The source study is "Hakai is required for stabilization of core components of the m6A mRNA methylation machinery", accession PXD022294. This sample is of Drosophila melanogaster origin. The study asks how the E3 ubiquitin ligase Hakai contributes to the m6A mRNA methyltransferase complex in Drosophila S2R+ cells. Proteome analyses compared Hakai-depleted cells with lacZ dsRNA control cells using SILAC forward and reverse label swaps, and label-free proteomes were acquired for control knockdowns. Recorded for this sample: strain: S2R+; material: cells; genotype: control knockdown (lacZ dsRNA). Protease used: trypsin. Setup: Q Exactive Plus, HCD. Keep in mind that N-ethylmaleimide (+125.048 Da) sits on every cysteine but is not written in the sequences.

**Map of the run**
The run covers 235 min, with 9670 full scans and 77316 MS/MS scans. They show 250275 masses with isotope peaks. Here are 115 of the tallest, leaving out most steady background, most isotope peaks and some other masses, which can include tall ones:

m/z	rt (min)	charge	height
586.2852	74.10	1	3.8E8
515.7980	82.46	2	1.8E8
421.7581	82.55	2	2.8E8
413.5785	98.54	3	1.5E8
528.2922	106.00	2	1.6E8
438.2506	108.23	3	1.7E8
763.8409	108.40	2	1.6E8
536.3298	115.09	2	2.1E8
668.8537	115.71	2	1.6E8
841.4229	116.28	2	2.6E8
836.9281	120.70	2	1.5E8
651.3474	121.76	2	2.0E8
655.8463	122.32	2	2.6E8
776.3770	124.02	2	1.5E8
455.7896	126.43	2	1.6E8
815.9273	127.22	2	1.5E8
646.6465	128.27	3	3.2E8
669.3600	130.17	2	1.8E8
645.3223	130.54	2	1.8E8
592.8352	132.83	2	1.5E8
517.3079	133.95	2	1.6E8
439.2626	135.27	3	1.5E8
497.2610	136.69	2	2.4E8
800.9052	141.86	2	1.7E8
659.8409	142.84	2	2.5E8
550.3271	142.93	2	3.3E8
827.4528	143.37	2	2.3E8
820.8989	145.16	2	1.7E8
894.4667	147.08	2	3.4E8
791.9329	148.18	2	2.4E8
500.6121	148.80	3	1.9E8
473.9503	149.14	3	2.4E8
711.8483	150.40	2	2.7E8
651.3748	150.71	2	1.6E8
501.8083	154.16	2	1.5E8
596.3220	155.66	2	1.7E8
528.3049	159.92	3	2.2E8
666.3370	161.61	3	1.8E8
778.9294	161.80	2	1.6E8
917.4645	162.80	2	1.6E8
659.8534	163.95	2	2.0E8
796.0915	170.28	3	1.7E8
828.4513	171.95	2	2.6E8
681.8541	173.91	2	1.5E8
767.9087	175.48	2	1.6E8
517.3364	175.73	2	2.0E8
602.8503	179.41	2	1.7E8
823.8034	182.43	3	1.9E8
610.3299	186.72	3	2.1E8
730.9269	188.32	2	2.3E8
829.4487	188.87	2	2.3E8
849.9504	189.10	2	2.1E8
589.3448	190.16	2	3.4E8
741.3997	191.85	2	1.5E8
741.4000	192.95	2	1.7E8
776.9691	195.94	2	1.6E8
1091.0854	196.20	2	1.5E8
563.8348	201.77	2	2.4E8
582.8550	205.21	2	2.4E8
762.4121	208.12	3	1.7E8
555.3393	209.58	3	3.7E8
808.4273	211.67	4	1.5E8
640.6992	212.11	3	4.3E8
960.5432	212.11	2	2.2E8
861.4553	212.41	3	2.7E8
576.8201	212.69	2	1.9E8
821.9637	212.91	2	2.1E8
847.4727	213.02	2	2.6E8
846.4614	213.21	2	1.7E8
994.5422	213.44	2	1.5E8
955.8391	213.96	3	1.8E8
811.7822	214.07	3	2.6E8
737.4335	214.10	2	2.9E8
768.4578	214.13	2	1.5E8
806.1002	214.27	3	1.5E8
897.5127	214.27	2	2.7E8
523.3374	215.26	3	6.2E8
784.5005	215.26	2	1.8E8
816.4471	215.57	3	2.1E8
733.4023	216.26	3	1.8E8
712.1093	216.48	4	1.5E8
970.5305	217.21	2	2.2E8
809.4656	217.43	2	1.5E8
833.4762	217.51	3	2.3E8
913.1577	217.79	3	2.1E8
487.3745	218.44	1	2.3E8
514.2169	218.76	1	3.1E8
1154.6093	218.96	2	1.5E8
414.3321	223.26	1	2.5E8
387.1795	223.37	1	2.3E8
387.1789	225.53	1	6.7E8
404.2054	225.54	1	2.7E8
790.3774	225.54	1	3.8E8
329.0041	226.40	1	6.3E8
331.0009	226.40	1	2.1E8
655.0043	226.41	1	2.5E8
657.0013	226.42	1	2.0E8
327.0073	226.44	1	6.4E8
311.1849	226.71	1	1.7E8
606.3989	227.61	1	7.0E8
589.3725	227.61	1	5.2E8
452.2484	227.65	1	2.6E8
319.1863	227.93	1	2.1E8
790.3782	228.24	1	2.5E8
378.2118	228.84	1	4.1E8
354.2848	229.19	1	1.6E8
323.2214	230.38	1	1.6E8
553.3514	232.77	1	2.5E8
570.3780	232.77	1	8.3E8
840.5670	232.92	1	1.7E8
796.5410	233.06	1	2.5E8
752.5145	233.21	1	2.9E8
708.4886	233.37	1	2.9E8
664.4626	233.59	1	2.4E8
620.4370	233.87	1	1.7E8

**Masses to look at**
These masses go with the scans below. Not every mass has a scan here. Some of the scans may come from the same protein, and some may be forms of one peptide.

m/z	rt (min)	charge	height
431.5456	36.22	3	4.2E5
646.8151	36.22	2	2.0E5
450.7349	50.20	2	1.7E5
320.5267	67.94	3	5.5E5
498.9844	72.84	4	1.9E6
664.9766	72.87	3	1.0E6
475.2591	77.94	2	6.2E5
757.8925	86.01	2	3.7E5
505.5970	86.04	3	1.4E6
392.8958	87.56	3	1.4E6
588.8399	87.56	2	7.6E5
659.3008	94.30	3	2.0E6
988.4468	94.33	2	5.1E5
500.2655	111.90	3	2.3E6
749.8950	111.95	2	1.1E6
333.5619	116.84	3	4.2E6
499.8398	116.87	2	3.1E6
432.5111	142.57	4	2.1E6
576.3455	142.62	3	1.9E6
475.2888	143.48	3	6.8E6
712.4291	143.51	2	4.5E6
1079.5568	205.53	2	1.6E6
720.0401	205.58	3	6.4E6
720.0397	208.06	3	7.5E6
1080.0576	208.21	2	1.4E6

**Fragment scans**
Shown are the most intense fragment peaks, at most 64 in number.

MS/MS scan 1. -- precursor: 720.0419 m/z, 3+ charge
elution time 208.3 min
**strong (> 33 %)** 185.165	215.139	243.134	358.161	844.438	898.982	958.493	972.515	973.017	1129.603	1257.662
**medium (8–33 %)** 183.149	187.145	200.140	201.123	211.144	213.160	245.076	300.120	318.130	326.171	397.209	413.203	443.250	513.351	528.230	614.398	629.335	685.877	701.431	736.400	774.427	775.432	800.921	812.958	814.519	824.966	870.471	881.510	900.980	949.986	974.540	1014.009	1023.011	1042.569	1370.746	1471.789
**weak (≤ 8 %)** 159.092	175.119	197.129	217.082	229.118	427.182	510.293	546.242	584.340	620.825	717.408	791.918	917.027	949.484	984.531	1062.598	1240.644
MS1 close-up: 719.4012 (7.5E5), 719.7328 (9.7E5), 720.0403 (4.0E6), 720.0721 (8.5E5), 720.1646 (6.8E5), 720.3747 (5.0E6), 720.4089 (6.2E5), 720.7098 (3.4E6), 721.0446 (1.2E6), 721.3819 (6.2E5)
Putative peptide: LEDISETIQSCLSTPLRK, near certain
From: Serine/threonine-protein phosphatase 4 regulatory subunit 3 (flfl, Q9VFS5)
Fragment matches: 183.15 (internal PL-CO) | 200.14 (y3-NH3++) | 201.12 (internal IS) | 211.14 (internal PL) | 215.14 (a2) | 217.08 (internal SE) | 229.12 (internal DI) | 243.13 (b2) | 245.08 (internal ED) | 300.12 (internal SET-H2O) | 318.13 (internal SET) | 358.16 (b3) | 513.35 (y4) | 614.40 (y5) | 620.83 (y10-NH3++) | 629.34 (y10++) | 685.88 (y11++) | 701.43 (y6) | 736.40 (y12++) | 791.92 (y13-H2O++) | 800.92 (y13++) | 814.52 (y7) | 844.44 (y14++) | 900.98 (y15++) | 949.48 (y16-H2O++) | 949.99 (y16-NH3++) | 958.49 (y16++) | 1014.01 (y17-H2O++) | 1023.01 (y17++) | 1042.57 (y8) | 1129.60 (y9) | 1240.64 (y10-NH3) | 1257.66 (y10) | 1370.75 (y11) | 1471.79 (y12)

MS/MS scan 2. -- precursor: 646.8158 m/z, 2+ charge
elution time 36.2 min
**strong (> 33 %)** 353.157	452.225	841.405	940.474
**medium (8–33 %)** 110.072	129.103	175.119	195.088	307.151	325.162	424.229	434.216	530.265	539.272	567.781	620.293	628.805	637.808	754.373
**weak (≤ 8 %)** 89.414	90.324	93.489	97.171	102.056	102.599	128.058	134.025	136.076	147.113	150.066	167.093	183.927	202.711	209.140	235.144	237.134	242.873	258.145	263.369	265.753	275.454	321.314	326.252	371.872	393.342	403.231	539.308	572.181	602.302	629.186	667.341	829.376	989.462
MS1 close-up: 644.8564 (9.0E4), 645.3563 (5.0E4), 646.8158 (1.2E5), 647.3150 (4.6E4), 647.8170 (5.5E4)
Putative peptide: GTGHVSSTYVER, near certain
From: Serine/threonine-protein phosphatase 4 regulatory subunit 3 (flfl, Q9VFS5)
Fragment matches: 102.06 (imm. E) | 110.07 (imm. H) | 136.08 (imm. Y) | 167.09 (internal GH-CO) | 175.12 (y1) | 195.09 (internal GH) | 209.14 (internal HV-CO) | 237.13 (internal HV) | 325.16 (a4) | 353.16 (b4) | 403.23 (y3) | 424.23 (a5) | 434.22 (b5-H2O) | 452.23 (b5) | 530.27 (y9-H2O++) | 539.27 (y9++) | 567.78 (y10++) | 637.81 (p-H2O++) | 667.34 (y5) | 754.37 (y6) | 841.41 (y7) | 940.47 (y8) | 989.46 (b10)

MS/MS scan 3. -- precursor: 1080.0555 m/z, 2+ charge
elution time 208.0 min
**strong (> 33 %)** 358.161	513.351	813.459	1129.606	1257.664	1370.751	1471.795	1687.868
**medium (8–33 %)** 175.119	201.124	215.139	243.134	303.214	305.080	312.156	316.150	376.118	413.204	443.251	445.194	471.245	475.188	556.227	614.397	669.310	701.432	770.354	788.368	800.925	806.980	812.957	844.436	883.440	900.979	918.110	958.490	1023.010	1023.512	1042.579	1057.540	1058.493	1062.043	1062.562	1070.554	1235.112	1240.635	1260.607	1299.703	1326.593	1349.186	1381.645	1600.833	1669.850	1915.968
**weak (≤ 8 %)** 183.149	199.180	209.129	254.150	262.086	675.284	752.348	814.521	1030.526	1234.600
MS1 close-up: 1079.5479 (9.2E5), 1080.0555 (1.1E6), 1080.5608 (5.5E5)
Putative peptide: LEDISETIQSCLSTPLRK isolated at M+1, near certain
From: Serine/threonine-protein phosphatase 4 regulatory subunit 3 (flfl, Q9VFS5)
Fragment matches: 201.12 (internal IS) | 215.14 (a2) | 243.13 (b2) | 303.21 (y2) | 316.15 (internal DIS) | 358.16 (b3) | 443.25 (a4) | 445.19 (internal EDIS) | 471.25 (b4) | 513.35 (y4) | 614.40 (y5) | 669.31 (b6-H2O) | 701.43 (y6) | 770.35 (b7-H2O) | 788.37 (b7) | 800.93 (y13++) | 814.52 (y7) | 844.44 (y14++) | 883.44 (b8-H2O) | 900.98 (y15++) | 958.49 (y16++) | 1023.01 (y17++) | 1023.51 (y17++ isotope) | 1042.58 (y8) | 1070.55 (p-H2O++) | 1129.61 (y9) | 1240.64 (y10-NH3) | 1257.66 (y10) | 1326.59 (b11-H2O) | 1370.75 (y11) | 1471.80 (y12) | 1600.83 (y13) | 1669.85 (y14-H2O) | 1687.87 (y14) | 1915.97 (y16)

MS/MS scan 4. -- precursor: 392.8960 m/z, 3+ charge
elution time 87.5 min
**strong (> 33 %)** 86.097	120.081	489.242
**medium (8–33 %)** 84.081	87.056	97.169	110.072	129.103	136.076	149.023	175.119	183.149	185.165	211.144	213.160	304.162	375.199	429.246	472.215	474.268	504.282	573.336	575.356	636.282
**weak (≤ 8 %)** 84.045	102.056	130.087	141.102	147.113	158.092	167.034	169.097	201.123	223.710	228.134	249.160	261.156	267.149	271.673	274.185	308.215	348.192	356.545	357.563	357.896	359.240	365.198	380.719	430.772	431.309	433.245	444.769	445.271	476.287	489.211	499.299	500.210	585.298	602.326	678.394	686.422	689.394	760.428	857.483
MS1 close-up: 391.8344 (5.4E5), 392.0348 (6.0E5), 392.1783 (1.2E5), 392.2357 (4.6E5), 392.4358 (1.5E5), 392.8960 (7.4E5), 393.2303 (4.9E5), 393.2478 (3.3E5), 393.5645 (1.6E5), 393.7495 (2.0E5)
Putative peptide: VKLYALNAER, near certain
From: Serine/threonine-protein phosphatase 4 regulatory subunit 3 (flfl, Q9VFS5)
Fragment matches: 84.05 (imm. E-H2O) | 84.08 (imm. K-NH3) | 86.10 (imm. L/I) | 87.06 (imm. N) | 102.06 (imm. E) | 136.08 (imm. Y) | 158.09 (y1-NH3) | 175.12 (y1) | 211.14 (b2-NH3) | 304.16 (y2) | 348.19 (internal LYA) | 375.20 (y3) | 472.22 (y4-NH3) | 476.29 (internal KLYA) | 489.24 (y4) | 575.36 (b5) | 585.30 (y5-NH3) | 602.33 (y5)

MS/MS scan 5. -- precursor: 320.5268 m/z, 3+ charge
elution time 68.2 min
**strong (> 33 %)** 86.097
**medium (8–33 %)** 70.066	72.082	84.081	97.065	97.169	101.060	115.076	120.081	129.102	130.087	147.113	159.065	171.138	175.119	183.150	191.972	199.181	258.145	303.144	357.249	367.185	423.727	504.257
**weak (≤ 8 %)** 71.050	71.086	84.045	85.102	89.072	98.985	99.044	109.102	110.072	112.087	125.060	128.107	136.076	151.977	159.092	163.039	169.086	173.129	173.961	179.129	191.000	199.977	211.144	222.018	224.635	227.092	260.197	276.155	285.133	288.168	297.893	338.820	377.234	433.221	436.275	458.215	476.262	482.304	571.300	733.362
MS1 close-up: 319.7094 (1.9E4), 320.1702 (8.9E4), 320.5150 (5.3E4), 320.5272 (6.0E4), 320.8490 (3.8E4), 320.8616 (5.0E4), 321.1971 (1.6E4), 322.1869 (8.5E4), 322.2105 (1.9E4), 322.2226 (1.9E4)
Putative peptide: FREAVPIK, likely
From: Serine/threonine-protein phosphatase 4 regulatory subunit 3 (flfl, Q9VFS5), if the peptide is right
Fragment matches: 70.07 (imm. P) | 72.08 (imm. V) | 84.05 (imm. E-H2O) | 84.08 (imm. K-NH3) | 86.10 (imm. L/I) | 112.09 (imm. R-NH3) | 120.08 (imm. F) | 129.10 (y1-H2O) | 130.09 (y1-NH3) | 147.11 (y1) | 179.13 (y3++) | 260.20 (y2) | 357.25 (y3) | 433.22 (b3) | 476.26 (a4) | 504.26 (b4)

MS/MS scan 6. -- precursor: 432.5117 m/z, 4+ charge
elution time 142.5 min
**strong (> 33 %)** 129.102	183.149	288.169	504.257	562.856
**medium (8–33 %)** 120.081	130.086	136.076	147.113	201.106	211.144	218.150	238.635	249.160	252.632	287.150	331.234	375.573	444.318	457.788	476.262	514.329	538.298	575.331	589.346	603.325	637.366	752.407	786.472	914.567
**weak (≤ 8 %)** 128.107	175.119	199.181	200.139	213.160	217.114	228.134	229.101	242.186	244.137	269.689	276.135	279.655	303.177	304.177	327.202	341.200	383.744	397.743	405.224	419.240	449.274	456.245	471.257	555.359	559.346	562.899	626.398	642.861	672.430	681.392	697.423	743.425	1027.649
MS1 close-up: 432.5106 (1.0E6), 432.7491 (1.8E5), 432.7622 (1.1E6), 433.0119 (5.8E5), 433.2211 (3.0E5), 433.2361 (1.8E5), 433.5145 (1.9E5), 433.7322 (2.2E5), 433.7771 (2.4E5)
Putative peptide: FREAVPIKNLDLLAK, near certain
From: Serine/threonine-protein phosphatase 4 regulatory subunit 3 (flfl, Q9VFS5)
Fragment matches: 120.08 (imm. F) | 129.10 (y1-H2O) | 130.09 (y1-NH3) | 147.11 (y1) | 183.15 (internal PI-CO) | 200.14 (y2-H2O) | 211.14 (internal PI) | 217.11 (b3++) | 218.15 (y2) | 228.13 (internal NL) | 242.19 (internal IK) | 252.63 (b4++) | 287.15 (b2-NH3) | 304.18 (b2) | 331.23 (y3) | 375.57 (y10+++) | 405.22 (a3) | 444.32 (y4) | 449.27 (y8-NH3++) | 456.25 (internal NLDL) | 457.79 (y8++) | 471.26 (internal KNLD) | 476.26 (a4) | 504.26 (b4) | 514.33 (y9++) | 559.35 (y5) | 562.86 (y10++) | 575.33 (a5) | 603.33 (b5) | 672.43 (y6) | 681.39 (internal PIKNLD) | 786.47 (y7) | 914.57 (y8) | 1027.65 (y9)

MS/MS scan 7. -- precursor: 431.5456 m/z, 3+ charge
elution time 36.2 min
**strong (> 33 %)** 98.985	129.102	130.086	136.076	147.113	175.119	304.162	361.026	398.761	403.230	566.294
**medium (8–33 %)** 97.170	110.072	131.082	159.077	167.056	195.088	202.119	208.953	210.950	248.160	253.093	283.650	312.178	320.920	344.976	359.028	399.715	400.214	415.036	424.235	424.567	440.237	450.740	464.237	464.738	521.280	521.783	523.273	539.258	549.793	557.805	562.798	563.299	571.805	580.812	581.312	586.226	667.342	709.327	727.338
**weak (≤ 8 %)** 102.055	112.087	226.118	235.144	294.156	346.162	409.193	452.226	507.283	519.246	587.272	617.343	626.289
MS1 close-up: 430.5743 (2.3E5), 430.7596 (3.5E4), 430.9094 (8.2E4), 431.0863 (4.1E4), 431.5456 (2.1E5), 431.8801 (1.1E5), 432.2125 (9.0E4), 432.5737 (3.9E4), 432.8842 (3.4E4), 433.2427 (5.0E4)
The same neutral mass as scan 2, at another charge and at about the same time. Recurring here: that scan's b5, y1, y3 and y5.
Putative peptide: GTGHVSSTYVER, near certain
From: Serine/threonine-protein phosphatase 4 regulatory subunit 3 (flfl, Q9VFS5)
Fragment matches: 102.06 (imm. E) | 110.07 (imm. H) | 112.09 (imm. R-NH3) | 131.08 (a2) | 136.08 (imm. Y) | 159.08 (b2) | 175.12 (y1) | 202.12 (y3++) | 283.65 (y4++) | 294.16 (internal GHV) | 304.16 (y2) | 403.23 (y3) | 452.23 (b5) | 539.26 (b6) | 566.29 (y4) | 626.29 (b7) | 667.34 (y5) | 709.33 (b8-H2O) | 727.34 (b8)

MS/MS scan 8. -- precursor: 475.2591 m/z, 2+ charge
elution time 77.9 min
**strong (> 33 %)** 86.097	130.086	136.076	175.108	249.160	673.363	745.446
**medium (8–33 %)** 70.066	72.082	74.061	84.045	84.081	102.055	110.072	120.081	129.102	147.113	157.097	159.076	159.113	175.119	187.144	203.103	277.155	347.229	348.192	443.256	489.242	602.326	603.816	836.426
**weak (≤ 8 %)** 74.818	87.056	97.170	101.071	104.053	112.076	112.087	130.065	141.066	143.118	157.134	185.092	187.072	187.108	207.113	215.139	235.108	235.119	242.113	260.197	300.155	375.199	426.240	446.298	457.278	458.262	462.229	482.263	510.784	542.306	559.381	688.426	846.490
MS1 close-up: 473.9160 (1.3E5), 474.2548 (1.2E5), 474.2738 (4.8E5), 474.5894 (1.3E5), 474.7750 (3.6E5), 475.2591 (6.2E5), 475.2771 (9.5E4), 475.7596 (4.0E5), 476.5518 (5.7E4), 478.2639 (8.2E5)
Against scan 4, this peptide measures about 227.16 Da lighter. The peaks in common include that scan's y1, y3, y4 and y5. Moved by the same mass: that scan's b5 to 348.19 (b3 here).
Putative peptide: LYALNAER, near certain
From: Serine/threonine-protein phosphatase 4 regulatory subunit 3 (flfl, Q9VFS5)
Fragment matches: 84.05 (imm. E-H2O) | 86.10 (imm. L/I) | 87.06 (imm. N) | 102.06 (imm. E) | 112.09 (imm. R-NH3) | 136.08 (imm. Y) | 175.12 (y1) | 207.11 (internal YA-CO) | 235.11 (internal YA) | 249.16 (a2) | 277.16 (b2) | 348.19 (b3) | 375.20 (y3) | 489.24 (y4) | 602.33 (y5) | 673.36 (y6) | 836.43 (y7)
Likely interfering peptide: TTGEIVSIK, 2+, precursor 474.27. Ions: 147.11 (y1) | 203.10 (b2) | 260.20 (y2) | 347.23 (y3) | 446.30 (y4) | 559.38 (y5) | 688.43 (y6) | 745.45 (y7) | 846.49 (y8)

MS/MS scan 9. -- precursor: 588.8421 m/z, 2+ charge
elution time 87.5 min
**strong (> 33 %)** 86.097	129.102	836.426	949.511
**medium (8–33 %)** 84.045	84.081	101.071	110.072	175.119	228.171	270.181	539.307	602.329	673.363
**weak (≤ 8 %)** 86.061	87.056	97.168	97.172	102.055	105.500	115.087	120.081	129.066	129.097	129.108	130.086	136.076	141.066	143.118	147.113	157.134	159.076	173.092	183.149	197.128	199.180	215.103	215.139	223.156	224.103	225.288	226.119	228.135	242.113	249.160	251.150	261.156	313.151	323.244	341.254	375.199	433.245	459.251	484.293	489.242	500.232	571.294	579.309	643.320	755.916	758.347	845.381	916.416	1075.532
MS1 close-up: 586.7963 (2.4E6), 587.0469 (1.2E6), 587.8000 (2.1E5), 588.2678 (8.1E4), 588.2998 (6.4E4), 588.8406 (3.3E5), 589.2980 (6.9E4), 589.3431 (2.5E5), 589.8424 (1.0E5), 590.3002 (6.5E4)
The same neutral mass as scan 4, in a different charge state and at about the same time. Recurring here: that scan's y1, y3, y4 and y5.
Putative peptide: VKLYALNAER, near certain
From: Serine/threonine-protein phosphatase 4 regulatory subunit 3 (flfl, Q9VFS5)
Fragment matches: 84.05 (imm. E-H2O) | 84.08 (imm. K-NH3) | 86.10 (imm. L/I) | 87.06 (imm. N) | 102.06 (imm. E) | 136.08 (imm. Y) | 175.12 (y1) | 228.14 (internal LN) | 228.17 (b2) | 323.24 (b3-H2O) | 341.25 (b3) | 375.20 (y3) | 489.24 (y4) | 539.31 (y9++) | 602.33 (y5) | 673.36 (y6) | 836.43 (y7) | 949.51 (y8)

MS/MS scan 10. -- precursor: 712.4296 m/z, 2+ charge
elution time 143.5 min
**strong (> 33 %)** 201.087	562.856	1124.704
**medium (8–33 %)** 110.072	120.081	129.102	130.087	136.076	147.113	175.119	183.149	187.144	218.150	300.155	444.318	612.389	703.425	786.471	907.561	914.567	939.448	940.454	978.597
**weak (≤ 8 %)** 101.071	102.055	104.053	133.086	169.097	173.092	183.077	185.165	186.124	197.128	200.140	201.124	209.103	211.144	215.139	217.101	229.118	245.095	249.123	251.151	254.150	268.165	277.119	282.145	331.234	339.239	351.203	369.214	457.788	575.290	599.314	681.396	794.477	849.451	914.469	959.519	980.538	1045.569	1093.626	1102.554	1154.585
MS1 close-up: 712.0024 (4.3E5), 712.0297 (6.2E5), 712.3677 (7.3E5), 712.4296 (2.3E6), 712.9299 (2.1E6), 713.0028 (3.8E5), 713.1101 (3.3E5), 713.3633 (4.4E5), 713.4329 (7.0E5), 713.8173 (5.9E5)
Relative to scan 6, this peptide measures about 303.17 Da lighter. The peaks in common include that scan's y1, y2, y3, y4, y7, y8, y8++ and y10++. Shifted by that mass: scan 6's b4 to 201.09 (b2 here), b5 to 300.16 (b3 here).
Putative peptide: EAVPIKNLDLLAK, near certain
From: Serine/threonine-protein phosphatase 4 regulatory subunit 3 (flfl, Q9VFS5)
Fragment matches: 102.06 (a1) | 129.10 (y1-H2O) | 130.09 (y1-NH3) | 147.11 (y1) | 173.09 (a2) | 183.08 (b2-H2O) | 183.15 (internal PI-CO) | 197.13 (internal VP) | 200.14 (y2-H2O) | 201.09 (b2) | 201.12 (y2-NH3) | 211.14 (internal PI) | 218.15 (y2) | 229.12 (internal LD) | 268.17 (internal AVP) | 282.15 (b3-H2O) | 300.16 (b3) | 331.23 (y3) | 339.24 (internal PIK) | 444.32 (y4) | 457.79 (y8++) | 562.86 (y10++) | 612.39 (y11++) | 681.40 (internal PIKNLD) | 703.43 (p-H2O++) | 786.47 (y7) | 914.57 (y8) | 980.54 (b9) | 1093.63 (b10) | 1124.70 (y10)

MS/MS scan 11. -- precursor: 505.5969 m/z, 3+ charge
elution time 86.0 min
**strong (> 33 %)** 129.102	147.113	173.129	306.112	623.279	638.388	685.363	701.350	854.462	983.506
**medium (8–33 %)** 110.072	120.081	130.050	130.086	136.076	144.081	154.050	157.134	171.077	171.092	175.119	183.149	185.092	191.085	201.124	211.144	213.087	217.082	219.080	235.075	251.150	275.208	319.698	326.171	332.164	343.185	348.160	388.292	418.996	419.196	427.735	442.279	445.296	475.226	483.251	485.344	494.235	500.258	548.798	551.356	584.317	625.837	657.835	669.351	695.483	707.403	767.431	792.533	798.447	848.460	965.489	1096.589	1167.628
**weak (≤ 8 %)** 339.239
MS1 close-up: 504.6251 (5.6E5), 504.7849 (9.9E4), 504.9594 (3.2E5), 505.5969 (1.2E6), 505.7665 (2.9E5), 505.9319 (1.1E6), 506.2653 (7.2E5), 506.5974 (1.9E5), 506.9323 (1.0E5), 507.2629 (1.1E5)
Putative peptide: LSM[+15.9949]ALESESYIKK, near certain
From: Serine/threonine-protein phosphatase 4 regulatory subunit 3 (flfl, Q9VFS5)
Fragment matches: 129.10 (y1-H2O) | 130.09 (y1-NH3) | 136.08 (imm. Y) | 147.11 (y1) | 173.13 (a2) | 191.09 (internal M[+15.9949]A-CO) | 201.12 (b2) | 217.08 (internal ES) | 219.08 (internal M[+15.9949]A) | 235.08 (internal SM[+15.9949]) | 275.21 (y2) | 306.11 (internal SM[+15.9949]A) | 319.70 (y5++) | 332.16 (internal M[+15.9949]AL) | 348.16 (b3) | 388.29 (y3) | 419.20 (b4) | 427.74 (y7++) | 483.25 (y8-H2O++) | 548.80 (y9++) | 551.36 (y4) | 584.32 (y10++) | 625.84 (y11-CH4SO++) | 638.39 (y5) | 657.84 (y11++) | 669.35 (y12-CH4SO++) | 701.35 (y12++) | 767.43 (y6) | 854.46 (y7) | 965.49 (y8-H2O) | 983.51 (y8) | 1096.59 (y9) | 1167.63 (y10)
Likely interfering peptide: HLDQEPPPLPIKK, 3+, precursor 504.63. Ions: 251.15 (b2) | 485.34 (y4) | 494.24 (b4) | 623.28 (b5) | 695.48 (y6) | 792.53 (y7)

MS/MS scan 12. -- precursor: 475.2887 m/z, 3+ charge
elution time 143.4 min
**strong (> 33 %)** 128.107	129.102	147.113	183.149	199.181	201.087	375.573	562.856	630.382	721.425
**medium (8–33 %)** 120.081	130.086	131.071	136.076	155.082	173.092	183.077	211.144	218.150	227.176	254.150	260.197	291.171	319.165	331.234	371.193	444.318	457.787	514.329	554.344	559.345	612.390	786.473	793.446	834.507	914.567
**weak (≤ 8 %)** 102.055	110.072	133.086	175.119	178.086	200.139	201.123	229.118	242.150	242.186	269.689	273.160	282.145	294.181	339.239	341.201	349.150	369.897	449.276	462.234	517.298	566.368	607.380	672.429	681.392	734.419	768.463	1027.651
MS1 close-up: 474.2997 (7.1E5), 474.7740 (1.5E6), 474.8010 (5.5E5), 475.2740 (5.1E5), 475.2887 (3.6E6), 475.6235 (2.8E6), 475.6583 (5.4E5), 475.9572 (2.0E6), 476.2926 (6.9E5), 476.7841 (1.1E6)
The same neutral mass as scan 10, at another charge and at about the same time. Recurring here: scan 10's y2, y3, y4, y7, y8, y8++, y10++ and y11++.
Putative peptide: EAVPIKNLDLLAK, near certain
From: Serine/threonine-protein phosphatase 4 regulatory subunit 3 (flfl, Q9VFS5)
Fragment matches: 102.06 (a1) | 129.10 (y1-H2O) | 130.09 (y1-NH3) | 147.11 (y1) | 173.09 (a2) | 183.08 (b2-H2O) | 183.15 (internal PI-CO) | 199.18 (internal LL-CO) | 200.14 (y2-H2O) | 201.09 (b2) | 201.12 (y2-NH3) | 211.14 (internal PI) | 218.15 (y2) | 227.18 (internal LL) | 229.12 (internal LD) | 242.19 (internal IK) | 282.15 (b3-H2O) | 331.23 (y3) | 339.24 (internal PIK) | 375.57 (y10+++) | 444.32 (y4) | 449.28 (y8-NH3++) | 457.79 (y8++) | 514.33 (y9++) | 554.34 (y10-NH3++) | 559.35 (y5) | 562.86 (y10++) | 566.37 (internal PIKNL) | 612.39 (y11++) | 672.43 (y6) | 681.39 (internal PIKNLD) | 734.42 (b7-H2O) | 768.46 (y7-H2O) | 786.47 (y7) | 914.57 (y8) | 1027.65 (y9)

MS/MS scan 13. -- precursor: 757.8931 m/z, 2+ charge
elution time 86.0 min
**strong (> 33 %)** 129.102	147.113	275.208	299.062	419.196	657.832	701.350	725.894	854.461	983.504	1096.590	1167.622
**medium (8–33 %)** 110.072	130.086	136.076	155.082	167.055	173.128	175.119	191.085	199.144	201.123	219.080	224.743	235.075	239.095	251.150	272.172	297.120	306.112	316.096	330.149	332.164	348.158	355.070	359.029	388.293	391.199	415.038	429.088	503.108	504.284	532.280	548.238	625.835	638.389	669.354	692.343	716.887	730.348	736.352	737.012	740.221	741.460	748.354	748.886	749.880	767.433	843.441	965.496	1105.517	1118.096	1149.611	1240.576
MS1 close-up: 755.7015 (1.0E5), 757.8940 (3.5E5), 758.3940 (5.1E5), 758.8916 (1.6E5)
Same neutral mass as scan 11, at another charge and at about the same time. Recurring here: scan 11's y5, y6, y7, y8, y9, y10, y11++ and y12++.
Putative peptide: LSM[+15.9949]ALESESYIKK, near certain
From: Serine/threonine-protein phosphatase 4 regulatory subunit 3 (flfl, Q9VFS5)
Fragment matches: 129.10 (y1-H2O) | 130.09 (y1-NH3) | 136.08 (imm. Y) | 147.11 (y1) | 173.13 (a2) | 191.09 (internal M[+15.9949]A-CO) | 201.12 (b2) | 219.08 (internal M[+15.9949]A) | 235.08 (internal SM[+15.9949]) | 275.21 (y2) | 306.11 (internal SM[+15.9949]A) | 330.15 (b3-H2O) | 332.16 (internal M[+15.9949]AL) | 348.16 (b3) | 388.29 (y3) | 391.20 (a4) | 419.20 (b4) | 504.28 (a5) | 532.28 (b5) | 625.84 (y11-CH4SO++) | 638.39 (y5) | 657.83 (y11++) | 669.35 (y12-CH4SO++) | 692.34 (y12-H2O++) | 701.35 (y12++) | 725.89 (p-CH4SO++) | 730.35 (b7-H2O) | 748.35 (b7) | 748.89 (p-H2O++) | 767.43 (y6) | 854.46 (y7) | 965.50 (y8-H2O) | 983.50 (y8) | 1096.59 (y9) | 1149.61 (y10-H2O) | 1167.62 (y10) | 1240.58 (b11)

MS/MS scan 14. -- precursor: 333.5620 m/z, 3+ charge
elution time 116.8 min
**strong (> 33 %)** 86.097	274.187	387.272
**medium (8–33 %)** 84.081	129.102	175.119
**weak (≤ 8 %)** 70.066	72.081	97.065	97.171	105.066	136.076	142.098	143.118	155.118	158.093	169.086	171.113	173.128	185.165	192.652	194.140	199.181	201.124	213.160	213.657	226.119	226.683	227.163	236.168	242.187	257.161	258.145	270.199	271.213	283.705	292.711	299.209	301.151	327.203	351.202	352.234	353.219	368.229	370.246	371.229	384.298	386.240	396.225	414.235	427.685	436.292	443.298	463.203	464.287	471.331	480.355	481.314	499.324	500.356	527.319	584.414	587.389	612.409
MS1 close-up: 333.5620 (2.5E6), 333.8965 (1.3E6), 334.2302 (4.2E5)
Putative peptide: LKGISLLVR, near certain
From: Serine/threonine-protein phosphatase 4 regulatory subunit 3 (flfl, Q9VFS5)
Fragment matches: 72.08 (imm. V) | 84.08 (imm. K-NH3) | 86.10 (imm. L/I) | 143.12 (internal GI-CO) | 158.09 (y1-NH3) | 171.11 (internal GI) | 173.13 (internal IS-CO) | 175.12 (y1) | 185.17 (internal LV-CO) | 194.14 (y3++) | 201.12 (internal IS) | 213.16 (internal LV) | 242.19 (b2) | 257.16 (y2-NH3) | 258.15 (internal GIS) | 271.21 (a3) | 274.19 (y2) | 299.21 (b3) | 370.25 (y3-NH3) | 371.23 (internal GISL) | 386.24 (internal KGIS) | 387.27 (y3) | 443.30 (y8++) | 471.33 (a5) | 481.31 (b5-H2O) | 499.32 (b5) | 500.36 (y4) | 584.41 (a6) | 587.39 (y5) | 612.41 (b6)

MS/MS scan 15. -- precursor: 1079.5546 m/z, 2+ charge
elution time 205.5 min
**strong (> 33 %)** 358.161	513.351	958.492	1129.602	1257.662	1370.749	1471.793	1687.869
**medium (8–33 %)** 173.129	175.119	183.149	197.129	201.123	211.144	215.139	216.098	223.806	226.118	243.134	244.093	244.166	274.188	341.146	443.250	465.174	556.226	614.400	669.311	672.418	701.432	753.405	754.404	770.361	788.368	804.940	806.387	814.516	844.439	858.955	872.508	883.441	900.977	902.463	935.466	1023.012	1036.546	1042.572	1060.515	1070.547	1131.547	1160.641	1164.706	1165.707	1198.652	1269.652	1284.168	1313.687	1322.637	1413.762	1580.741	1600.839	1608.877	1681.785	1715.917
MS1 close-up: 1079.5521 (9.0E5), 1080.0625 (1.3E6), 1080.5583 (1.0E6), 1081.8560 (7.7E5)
The same neutral mass as scan 1, in a different charge state, but 3 min earlier. Shared peaks include scan 1's y9, y10, y11, y12, y14++, y15++, y16++ and y17++.
Putative peptide: LEDISETIQSCLSTPLRK, near certain
From: Serine/threonine-protein phosphatase 4 regulatory subunit 3 (flfl, Q9VFS5)
Fragment matches: 173.13 (internal IS-CO) | 183.15 (internal PL-CO) | 201.12 (internal IS) | 211.14 (internal PL) | 215.14 (a2) | 216.10 (internal QS) | 243.13 (b2) | 358.16 (b3) | 513.35 (y4) | 614.40 (y5) | 669.31 (b6-H2O) | 701.43 (y6) | 770.36 (b7-H2O) | 788.37 (b7) | 814.52 (y7) | 844.44 (y14++) | 883.44 (b8-H2O) | 900.98 (y15++) | 958.49 (y16++) | 1023.01 (y17++) | 1042.57 (y8) | 1070.55 (p-H2O++) | 1129.60 (y9) | 1257.66 (y10) | 1370.75 (y11) | 1471.79 (y12) | 1600.84 (y13) | 1687.87 (y14)

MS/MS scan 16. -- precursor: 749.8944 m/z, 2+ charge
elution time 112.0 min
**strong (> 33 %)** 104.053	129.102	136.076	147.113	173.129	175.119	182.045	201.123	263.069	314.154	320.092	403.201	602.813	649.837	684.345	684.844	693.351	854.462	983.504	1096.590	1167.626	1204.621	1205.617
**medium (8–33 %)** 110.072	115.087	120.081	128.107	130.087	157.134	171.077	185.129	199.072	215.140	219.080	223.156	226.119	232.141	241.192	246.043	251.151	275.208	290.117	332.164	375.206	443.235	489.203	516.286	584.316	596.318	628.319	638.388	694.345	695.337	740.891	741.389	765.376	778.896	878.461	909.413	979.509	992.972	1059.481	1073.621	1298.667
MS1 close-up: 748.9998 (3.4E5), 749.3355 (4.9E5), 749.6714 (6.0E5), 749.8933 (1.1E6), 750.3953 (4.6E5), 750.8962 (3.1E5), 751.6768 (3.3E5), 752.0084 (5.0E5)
Relative to scan 11, the neutral mass is about 15.99 Da lighter. Recurring here: scan 11's y1, y2, y5, y7, y8, y9, y10 and y10++. Moved by the same mass, divided by the ion's charge: scan 11's b3 to 332.16, b4 to 403.20, y11++ to 649.84, y12++ to 693.35.
Putative peptide: LSMALESESYIKK, near certain
From: Serine/threonine-protein phosphatase 4 regulatory subunit 3 (flfl, Q9VFS5)
Fragment matches: 104.05 (imm. M) | 129.10 (y1-H2O) | 130.09 (y1-NH3) | 136.08 (imm. Y) | 147.11 (y1) | 157.13 (internal AL-CO) | 173.13 (a2) | 185.13 (internal AL) | 201.12 (b2) | 219.08 (internal SM) | 275.21 (y2) | 290.12 (internal SMA) | 314.15 (b3-H2O) | 332.16 (b3) | 375.21 (a4) | 403.20 (b4) | 516.29 (b5) | 584.32 (y10++) | 638.39 (y5) | 649.84 (y11++) | 684.35 (y12-H2O++) | 684.84 (y12-NH3++) | 693.35 (y12++) | 740.89 (p-H2O++) | 741.39 (p-NH3++) | 854.46 (y7) | 983.50 (y8) | 1096.59 (y9) | 1167.63 (y10) | 1298.67 (y11)

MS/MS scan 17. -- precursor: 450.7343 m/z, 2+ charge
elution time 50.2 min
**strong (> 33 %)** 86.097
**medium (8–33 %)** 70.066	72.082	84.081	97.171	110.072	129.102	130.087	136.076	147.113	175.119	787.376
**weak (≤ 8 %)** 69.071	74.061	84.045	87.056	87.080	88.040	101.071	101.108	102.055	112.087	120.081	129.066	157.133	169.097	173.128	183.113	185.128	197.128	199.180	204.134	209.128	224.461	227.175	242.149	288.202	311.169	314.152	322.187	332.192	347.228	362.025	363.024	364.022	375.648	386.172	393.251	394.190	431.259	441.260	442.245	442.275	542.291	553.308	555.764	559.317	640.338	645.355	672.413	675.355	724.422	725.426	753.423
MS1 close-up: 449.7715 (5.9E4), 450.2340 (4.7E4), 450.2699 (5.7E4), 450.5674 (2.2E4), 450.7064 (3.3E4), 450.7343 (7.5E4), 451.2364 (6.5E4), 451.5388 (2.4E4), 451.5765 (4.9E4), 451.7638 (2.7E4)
Putative peptide: ICQVQGK, near certain
From: Serine/threonine-protein phosphatase 4 regulatory subunit 3 (flfl, Q9VFS5)
Fragment matches: 72.08 (imm. V) | 84.05 (imm. Q-NH3) | 84.08 (imm. K-NH3) | 86.10 (imm. L/I) | 101.07 (imm. Q) | 101.11 (imm. K) | 129.10 (y1-H2O) | 130.09 (y1-NH3) | 147.11 (y1) | 204.13 (y2) | 314.15 (a2) | 332.19 (y3) | 394.19 (y6++) | 431.26 (y4) | 542.29 (y5-NH3) | 559.32 (y5) | 787.38 (y6)

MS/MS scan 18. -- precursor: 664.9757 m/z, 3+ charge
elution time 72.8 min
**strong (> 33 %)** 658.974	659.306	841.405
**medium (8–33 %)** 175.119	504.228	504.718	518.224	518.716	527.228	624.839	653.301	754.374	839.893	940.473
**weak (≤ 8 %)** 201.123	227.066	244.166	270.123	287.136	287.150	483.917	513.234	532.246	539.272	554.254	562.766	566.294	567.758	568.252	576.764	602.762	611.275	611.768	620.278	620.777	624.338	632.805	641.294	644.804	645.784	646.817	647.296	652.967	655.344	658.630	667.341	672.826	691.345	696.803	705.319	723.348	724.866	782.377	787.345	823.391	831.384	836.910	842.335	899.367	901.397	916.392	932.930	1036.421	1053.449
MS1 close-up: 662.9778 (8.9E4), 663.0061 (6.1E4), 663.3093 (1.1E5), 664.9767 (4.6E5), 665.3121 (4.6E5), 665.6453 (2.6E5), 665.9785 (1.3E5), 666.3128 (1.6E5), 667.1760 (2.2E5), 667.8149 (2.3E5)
Compared with scan 2, the neutral mass is about 700.29 Da heavier. Recurring here: scan 2's y1, y5, y6, y7, y8 and y9++. Moved by the same mass: that scan's b4 to 1053.45 (b9 here).
Putative peptide: QWDDRGTGHVSSTYVER, near certain
From: Serine/threonine-protein phosphatase 4 regulatory subunit 3 (flfl, Q9VFS5)
Fragment matches: 175.12 (y1) | 287.14 (y2-NH3) | 287.15 (a2) | 518.22 (b9-H2O++) | 518.72 (b9-NH3++) | 527.23 (b9++) | 539.27 (y9++) | 566.29 (y4) | 567.76 (b10-H2O++) | 568.25 (b10-NH3++) | 576.76 (b10++) | 611.28 (b11-H2O++) | 611.77 (b11-NH3++) | 620.28 (b11++) | 620.78 (b11++ isotope) | 646.82 (y12++) | 658.97 (p-H2O+++) | 659.31 (p-NH3+++) | 667.34 (y5) | 705.32 (b13-H2O++) | 724.87 (y13++) | 754.37 (y6) | 782.38 (y14++) | 787.35 (b14-NH3++) | 823.39 (y7-H2O) | 831.38 (y15-NH3++) | 839.89 (y15++) | 841.41 (y7) | 842.34 (b7-NH3) | 899.37 (b8-NH3) | 901.40 (b16-NH3++) | 916.39 (b8) | 932.93 (y16++) | 940.47 (y8) | 1036.42 (b9-NH3) | 1053.45 (b9)

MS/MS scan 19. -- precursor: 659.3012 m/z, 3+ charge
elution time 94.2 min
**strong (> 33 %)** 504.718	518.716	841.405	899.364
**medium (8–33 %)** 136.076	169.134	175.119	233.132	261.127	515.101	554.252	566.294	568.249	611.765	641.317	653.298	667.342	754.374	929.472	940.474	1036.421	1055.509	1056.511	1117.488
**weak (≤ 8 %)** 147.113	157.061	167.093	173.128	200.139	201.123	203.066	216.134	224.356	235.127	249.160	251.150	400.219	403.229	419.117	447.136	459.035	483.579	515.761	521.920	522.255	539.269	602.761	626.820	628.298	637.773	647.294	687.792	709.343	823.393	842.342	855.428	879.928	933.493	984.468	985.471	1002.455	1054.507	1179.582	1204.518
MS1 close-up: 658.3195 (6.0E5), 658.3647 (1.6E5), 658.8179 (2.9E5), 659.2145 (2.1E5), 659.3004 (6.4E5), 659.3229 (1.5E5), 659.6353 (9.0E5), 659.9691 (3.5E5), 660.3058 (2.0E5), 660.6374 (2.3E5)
Compared with scan 18, this peptide measures about 17.02 Da lighter. The peaks in common include that scan's y1, y4, y5, y6, y7, y8 and y9++. Shifted by that mass, divided by the ion's charge: scan 18's b8 to 899.36, b9 to 1036.42, b9++ to 518.72, b10++ to 568.25, b11++ to 611.77.
Putative peptide: [-17.0265]-QWDDRGTGHVSSTYVER, near certain
From: Serine/threonine-protein phosphatase 4 regulatory subunit 3 (flfl, Q9VFS5)
Fragment matches: 136.08 (imm. Y) | 175.12 (y1) | 403.23 (y3) | 518.72 (b9++) | 521.92 (y14+++) | 522.26 (y14+++ isotope) | 539.27 (y9++) | 566.29 (y4) | 568.25 (b10++) | 602.76 (b11-H2O++) | 611.77 (b11++) | 653.30 (p-H2O+++) | 667.34 (y5) | 754.37 (y6) | 823.39 (y7-H2O) | 841.41 (y7) | 842.34 (b7) | 899.36 (b8) | 940.47 (y8) | 1036.42 (b9) | 1117.49 (b10-H2O) | 1204.52 (b11-H2O)

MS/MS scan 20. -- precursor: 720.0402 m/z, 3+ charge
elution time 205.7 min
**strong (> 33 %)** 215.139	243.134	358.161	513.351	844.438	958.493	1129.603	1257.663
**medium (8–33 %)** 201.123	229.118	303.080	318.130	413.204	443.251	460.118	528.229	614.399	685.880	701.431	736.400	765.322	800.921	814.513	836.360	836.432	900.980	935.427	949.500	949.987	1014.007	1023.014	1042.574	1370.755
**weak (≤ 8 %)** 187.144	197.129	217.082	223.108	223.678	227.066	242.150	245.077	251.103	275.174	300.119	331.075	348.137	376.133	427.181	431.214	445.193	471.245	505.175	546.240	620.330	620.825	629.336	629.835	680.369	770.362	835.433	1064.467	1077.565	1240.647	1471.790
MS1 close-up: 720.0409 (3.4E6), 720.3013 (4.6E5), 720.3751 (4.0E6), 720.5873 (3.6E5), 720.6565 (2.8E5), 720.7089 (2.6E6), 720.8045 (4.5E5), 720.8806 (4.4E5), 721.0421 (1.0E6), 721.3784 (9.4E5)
Same neutral mass as scan 15, at another charge and at about the same time. The peaks in common include scan 15's y9, y10, y11, y12, y14++, y15++, y16++ and y17++.
Putative peptide: LEDISETIQSCLSTPLRK, near certain
From: Serine/threonine-protein phosphatase 4 regulatory subunit 3 (flfl, Q9VFS5)
Fragment matches: 201.12 (internal IS) | 215.14 (a2) | 217.08 (internal SE) | 227.07 (internal ED-H2O) | 229.12 (internal DI) | 242.15 (internal IQ) | 243.13 (b2) | 245.08 (internal ED) | 300.12 (internal SET-H2O) | 318.13 (internal SET) | 358.16 (b3) | 431.21 (internal ISET) | 443.25 (a4) | 445.19 (internal EDIS) | 471.25 (b4) | 513.35 (y4) | 614.40 (y5) | 620.33 (y10-H2O++) | 620.83 (y10-NH3++) | 629.34 (y10++) | 629.84 (y10++ isotope) | 685.88 (y11++) | 701.43 (y6) | 736.40 (y12++) | 770.36 (b7-H2O) | 800.92 (y13++) | 814.51 (y7) | 835.43 (y14-H2O++) | 844.44 (y14++) | 900.98 (y15++) | 949.99 (y16-NH3++) | 958.49 (y16++) | 1014.01 (y17-H2O++) | 1023.01 (y17++) | 1042.57 (y8) | 1129.60 (y9) | 1240.65 (y10-NH3) | 1257.66 (y10) | 1370.76 (y11) | 1471.79 (y12)

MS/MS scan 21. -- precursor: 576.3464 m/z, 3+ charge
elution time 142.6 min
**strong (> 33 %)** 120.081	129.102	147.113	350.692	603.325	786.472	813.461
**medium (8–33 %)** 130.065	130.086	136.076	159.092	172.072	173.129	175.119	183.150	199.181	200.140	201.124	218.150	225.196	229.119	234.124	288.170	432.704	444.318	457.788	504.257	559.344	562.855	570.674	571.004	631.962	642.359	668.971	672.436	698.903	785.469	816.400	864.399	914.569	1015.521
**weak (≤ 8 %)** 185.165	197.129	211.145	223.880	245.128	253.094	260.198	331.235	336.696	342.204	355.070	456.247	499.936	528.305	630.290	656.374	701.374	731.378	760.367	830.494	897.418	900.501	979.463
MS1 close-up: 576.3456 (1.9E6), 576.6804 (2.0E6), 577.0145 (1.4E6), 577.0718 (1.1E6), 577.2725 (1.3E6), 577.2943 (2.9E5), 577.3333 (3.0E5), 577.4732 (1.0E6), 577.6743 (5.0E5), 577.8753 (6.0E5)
The same neutral mass as scan 6, at another charge and at about the same time. Recurring here: that scan's y3, y4, y5, y6, y7, y8, y8++ and y10++.
Putative peptide: FREAVPIKNLDLLAK, near certain
From: Serine/threonine-protein phosphatase 4 regulatory subunit 3 (flfl, Q9VFS5)
Fragment matches: 120.08 (imm. F) | 129.10 (y1-H2O) | 130.09 (y1-NH3) | 147.11 (y1) | 183.15 (internal PI-CO) | 197.13 (internal VP) | 200.14 (y2-H2O) | 201.12 (y2-NH3) | 211.15 (internal PI) | 218.15 (y2) | 229.12 (internal LD) | 331.24 (y3) | 342.20 (internal LDL) | 350.69 (b6++) | 444.32 (y4) | 456.25 (internal NLDL) | 457.79 (y8++) | 504.26 (b4) | 528.31 (b9++) | 559.34 (y5) | 562.86 (y10++) | 570.67 (p-NH3+++) | 571.00 (p-NH3+++ isotope) | 603.33 (b5) | 642.36 (b11++) | 672.44 (y6) | 698.90 (b12++) | 785.47 (a7) | 786.47 (y7) | 813.46 (b7) | 914.57 (y8)

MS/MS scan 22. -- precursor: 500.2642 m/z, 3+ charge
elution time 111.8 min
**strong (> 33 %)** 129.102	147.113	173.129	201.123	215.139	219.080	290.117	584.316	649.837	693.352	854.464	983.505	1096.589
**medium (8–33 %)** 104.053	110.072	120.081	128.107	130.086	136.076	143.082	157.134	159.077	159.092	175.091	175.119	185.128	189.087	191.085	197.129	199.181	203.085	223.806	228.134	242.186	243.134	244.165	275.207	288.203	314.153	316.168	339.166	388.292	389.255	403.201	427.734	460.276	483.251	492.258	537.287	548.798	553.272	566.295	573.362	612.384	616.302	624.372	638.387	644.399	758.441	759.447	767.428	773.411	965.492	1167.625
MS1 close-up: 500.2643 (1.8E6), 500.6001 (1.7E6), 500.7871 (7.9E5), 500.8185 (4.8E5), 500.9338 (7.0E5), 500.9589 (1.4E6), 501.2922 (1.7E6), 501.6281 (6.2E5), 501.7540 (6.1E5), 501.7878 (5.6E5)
The same neutral mass as scan 16, in a different charge state and at about the same time. Shared peaks include that scan's y5, y7, y8, y9, y10, y10++, y11++ and y12++.
Putative peptide: LSMALESESYIKK, near certain
From: Serine/threonine-protein phosphatase 4 regulatory subunit 3 (flfl, Q9VFS5)
Fragment matches: 104.05 (imm. M) | 129.10 (y1-H2O) | 130.09 (y1-NH3) | 136.08 (imm. Y) | 147.11 (y1) | 157.13 (internal AL-CO) | 173.13 (a2) | 175.09 (internal MA-CO) | 185.13 (internal AL) | 191.09 (internal SM-CO) | 201.12 (b2) | 203.09 (internal MA) | 215.14 (internal LE-CO) | 219.08 (internal SM) | 242.19 (internal IK) | 243.13 (internal LE) | 275.21 (y2) | 290.12 (internal SMA) | 314.15 (b3-H2O) | 316.17 (internal MAL) | 388.29 (y3) | 403.20 (b4) | 427.73 (y7++) | 483.25 (y8-H2O++) | 492.26 (y8++) | 548.80 (y9++) | 584.32 (y10++) | 638.39 (y5) | 649.84 (y11++) | 693.35 (y12++) | 767.43 (y6) | 854.46 (y7) | 965.49 (y8-H2O) | 983.51 (y8) | 1096.59 (y9) | 1167.63 (y10)

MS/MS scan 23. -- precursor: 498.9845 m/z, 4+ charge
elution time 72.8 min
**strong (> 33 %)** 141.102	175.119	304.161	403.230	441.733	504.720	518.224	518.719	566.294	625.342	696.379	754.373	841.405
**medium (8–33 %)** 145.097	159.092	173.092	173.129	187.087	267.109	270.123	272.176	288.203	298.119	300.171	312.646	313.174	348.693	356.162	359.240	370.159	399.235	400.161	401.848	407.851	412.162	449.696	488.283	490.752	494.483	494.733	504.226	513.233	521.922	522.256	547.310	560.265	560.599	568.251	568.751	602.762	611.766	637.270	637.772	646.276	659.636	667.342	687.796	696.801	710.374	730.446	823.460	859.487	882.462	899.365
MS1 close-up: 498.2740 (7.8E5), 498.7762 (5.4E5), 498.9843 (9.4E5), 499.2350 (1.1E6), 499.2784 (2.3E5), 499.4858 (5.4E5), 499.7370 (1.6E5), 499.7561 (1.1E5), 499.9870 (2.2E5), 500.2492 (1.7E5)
The same neutral mass as scan 18, at another charge and at about the same time. Shared peaks include that scan's y1, y4, y5, y6 and y7.
Putative peptide: QWDDRGTGHVSSTYVER, near certain
From: Serine/threonine-protein phosphatase 4 regulatory subunit 3 (flfl, Q9VFS5)
Fragment matches: 159.09 (imm. W) | 175.12 (y1) | 298.12 (b2-NH3) | 304.16 (y2) | 403.23 (y3) | 412.16 (b3-H2O) | 449.70 (b8-H2O++) | 494.48 (p-H2O++++) | 494.73 (p-NH3++++) | 518.22 (b9-H2O++) | 518.72 (b9-NH3++) | 521.92 (y14+++) | 522.26 (y14+++ isotope) | 560.27 (y15+++) | 560.60 (y15+++ isotope) | 566.29 (y4) | 568.25 (b10-NH3++) | 568.75 (b10-NH3++ isotope) | 611.77 (b11-NH3++) | 667.34 (y5) | 754.37 (y6) | 841.41 (y7) | 899.37 (b8-NH3)

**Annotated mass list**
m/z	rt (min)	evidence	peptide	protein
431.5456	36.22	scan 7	GTGHVSSTYVER	flfl
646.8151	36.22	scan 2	GTGHVSSTYVER	flfl
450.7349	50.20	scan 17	ICQVQGK	flfl
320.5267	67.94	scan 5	FREAVPIK (uncertain)	flfl, if the peptide is right
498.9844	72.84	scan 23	QWDDRGTGHVSSTYVER	flfl
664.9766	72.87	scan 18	QWDDRGTGHVSSTYVER	flfl
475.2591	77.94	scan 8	LYALNAER	flfl
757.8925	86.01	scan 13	LSM[+15.9949]ALESESYIKK	flfl
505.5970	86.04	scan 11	LSM[+15.9949]ALESESYIKK	flfl
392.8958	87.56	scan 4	VKLYALNAER	flfl
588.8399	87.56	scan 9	VKLYALNAER	flfl
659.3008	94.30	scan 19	[-17.0265]-QWDDRGTGHVSSTYVER	flfl
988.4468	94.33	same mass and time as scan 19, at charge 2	[-17.0265]-QWDDRGTGHVSSTYVER	flfl
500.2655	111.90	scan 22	LSMALESESYIKK	flfl
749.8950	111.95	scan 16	LSMALESESYIKK	flfl
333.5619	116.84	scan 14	LKGISLLVR	flfl
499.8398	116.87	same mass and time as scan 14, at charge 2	LKGISLLVR	flfl
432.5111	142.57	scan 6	FREAVPIKNLDLLAK	flfl
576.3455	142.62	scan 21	FREAVPIKNLDLLAK	flfl
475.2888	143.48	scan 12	EAVPIKNLDLLAK	flfl
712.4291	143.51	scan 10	EAVPIKNLDLLAK	flfl
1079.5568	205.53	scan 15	LEDISETIQSCLSTPLRK	flfl
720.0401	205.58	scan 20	LEDISETIQSCLSTPLRK	flfl
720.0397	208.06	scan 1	LEDISETIQSCLSTPLRK	flfl
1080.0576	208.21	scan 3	LEDISETIQSCLSTPLRK isolated at M+1	flfl

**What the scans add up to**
- Scans 1, 2, 3, 4, 6, 7, 8, 9, 10, 11, 12, 13, 14, 15, 16, 17, 18, 19, 20, 21, 22 and 23: 10 peptides of Serine/threonine-protein phosphatase 4 regulatory subunit 3 (flfl, Q9VFS5). These scans cover residues 9-44, 98-104, 143-160, 163-175 and 249-263 of its 980 residues. Scan 5 may belong here too.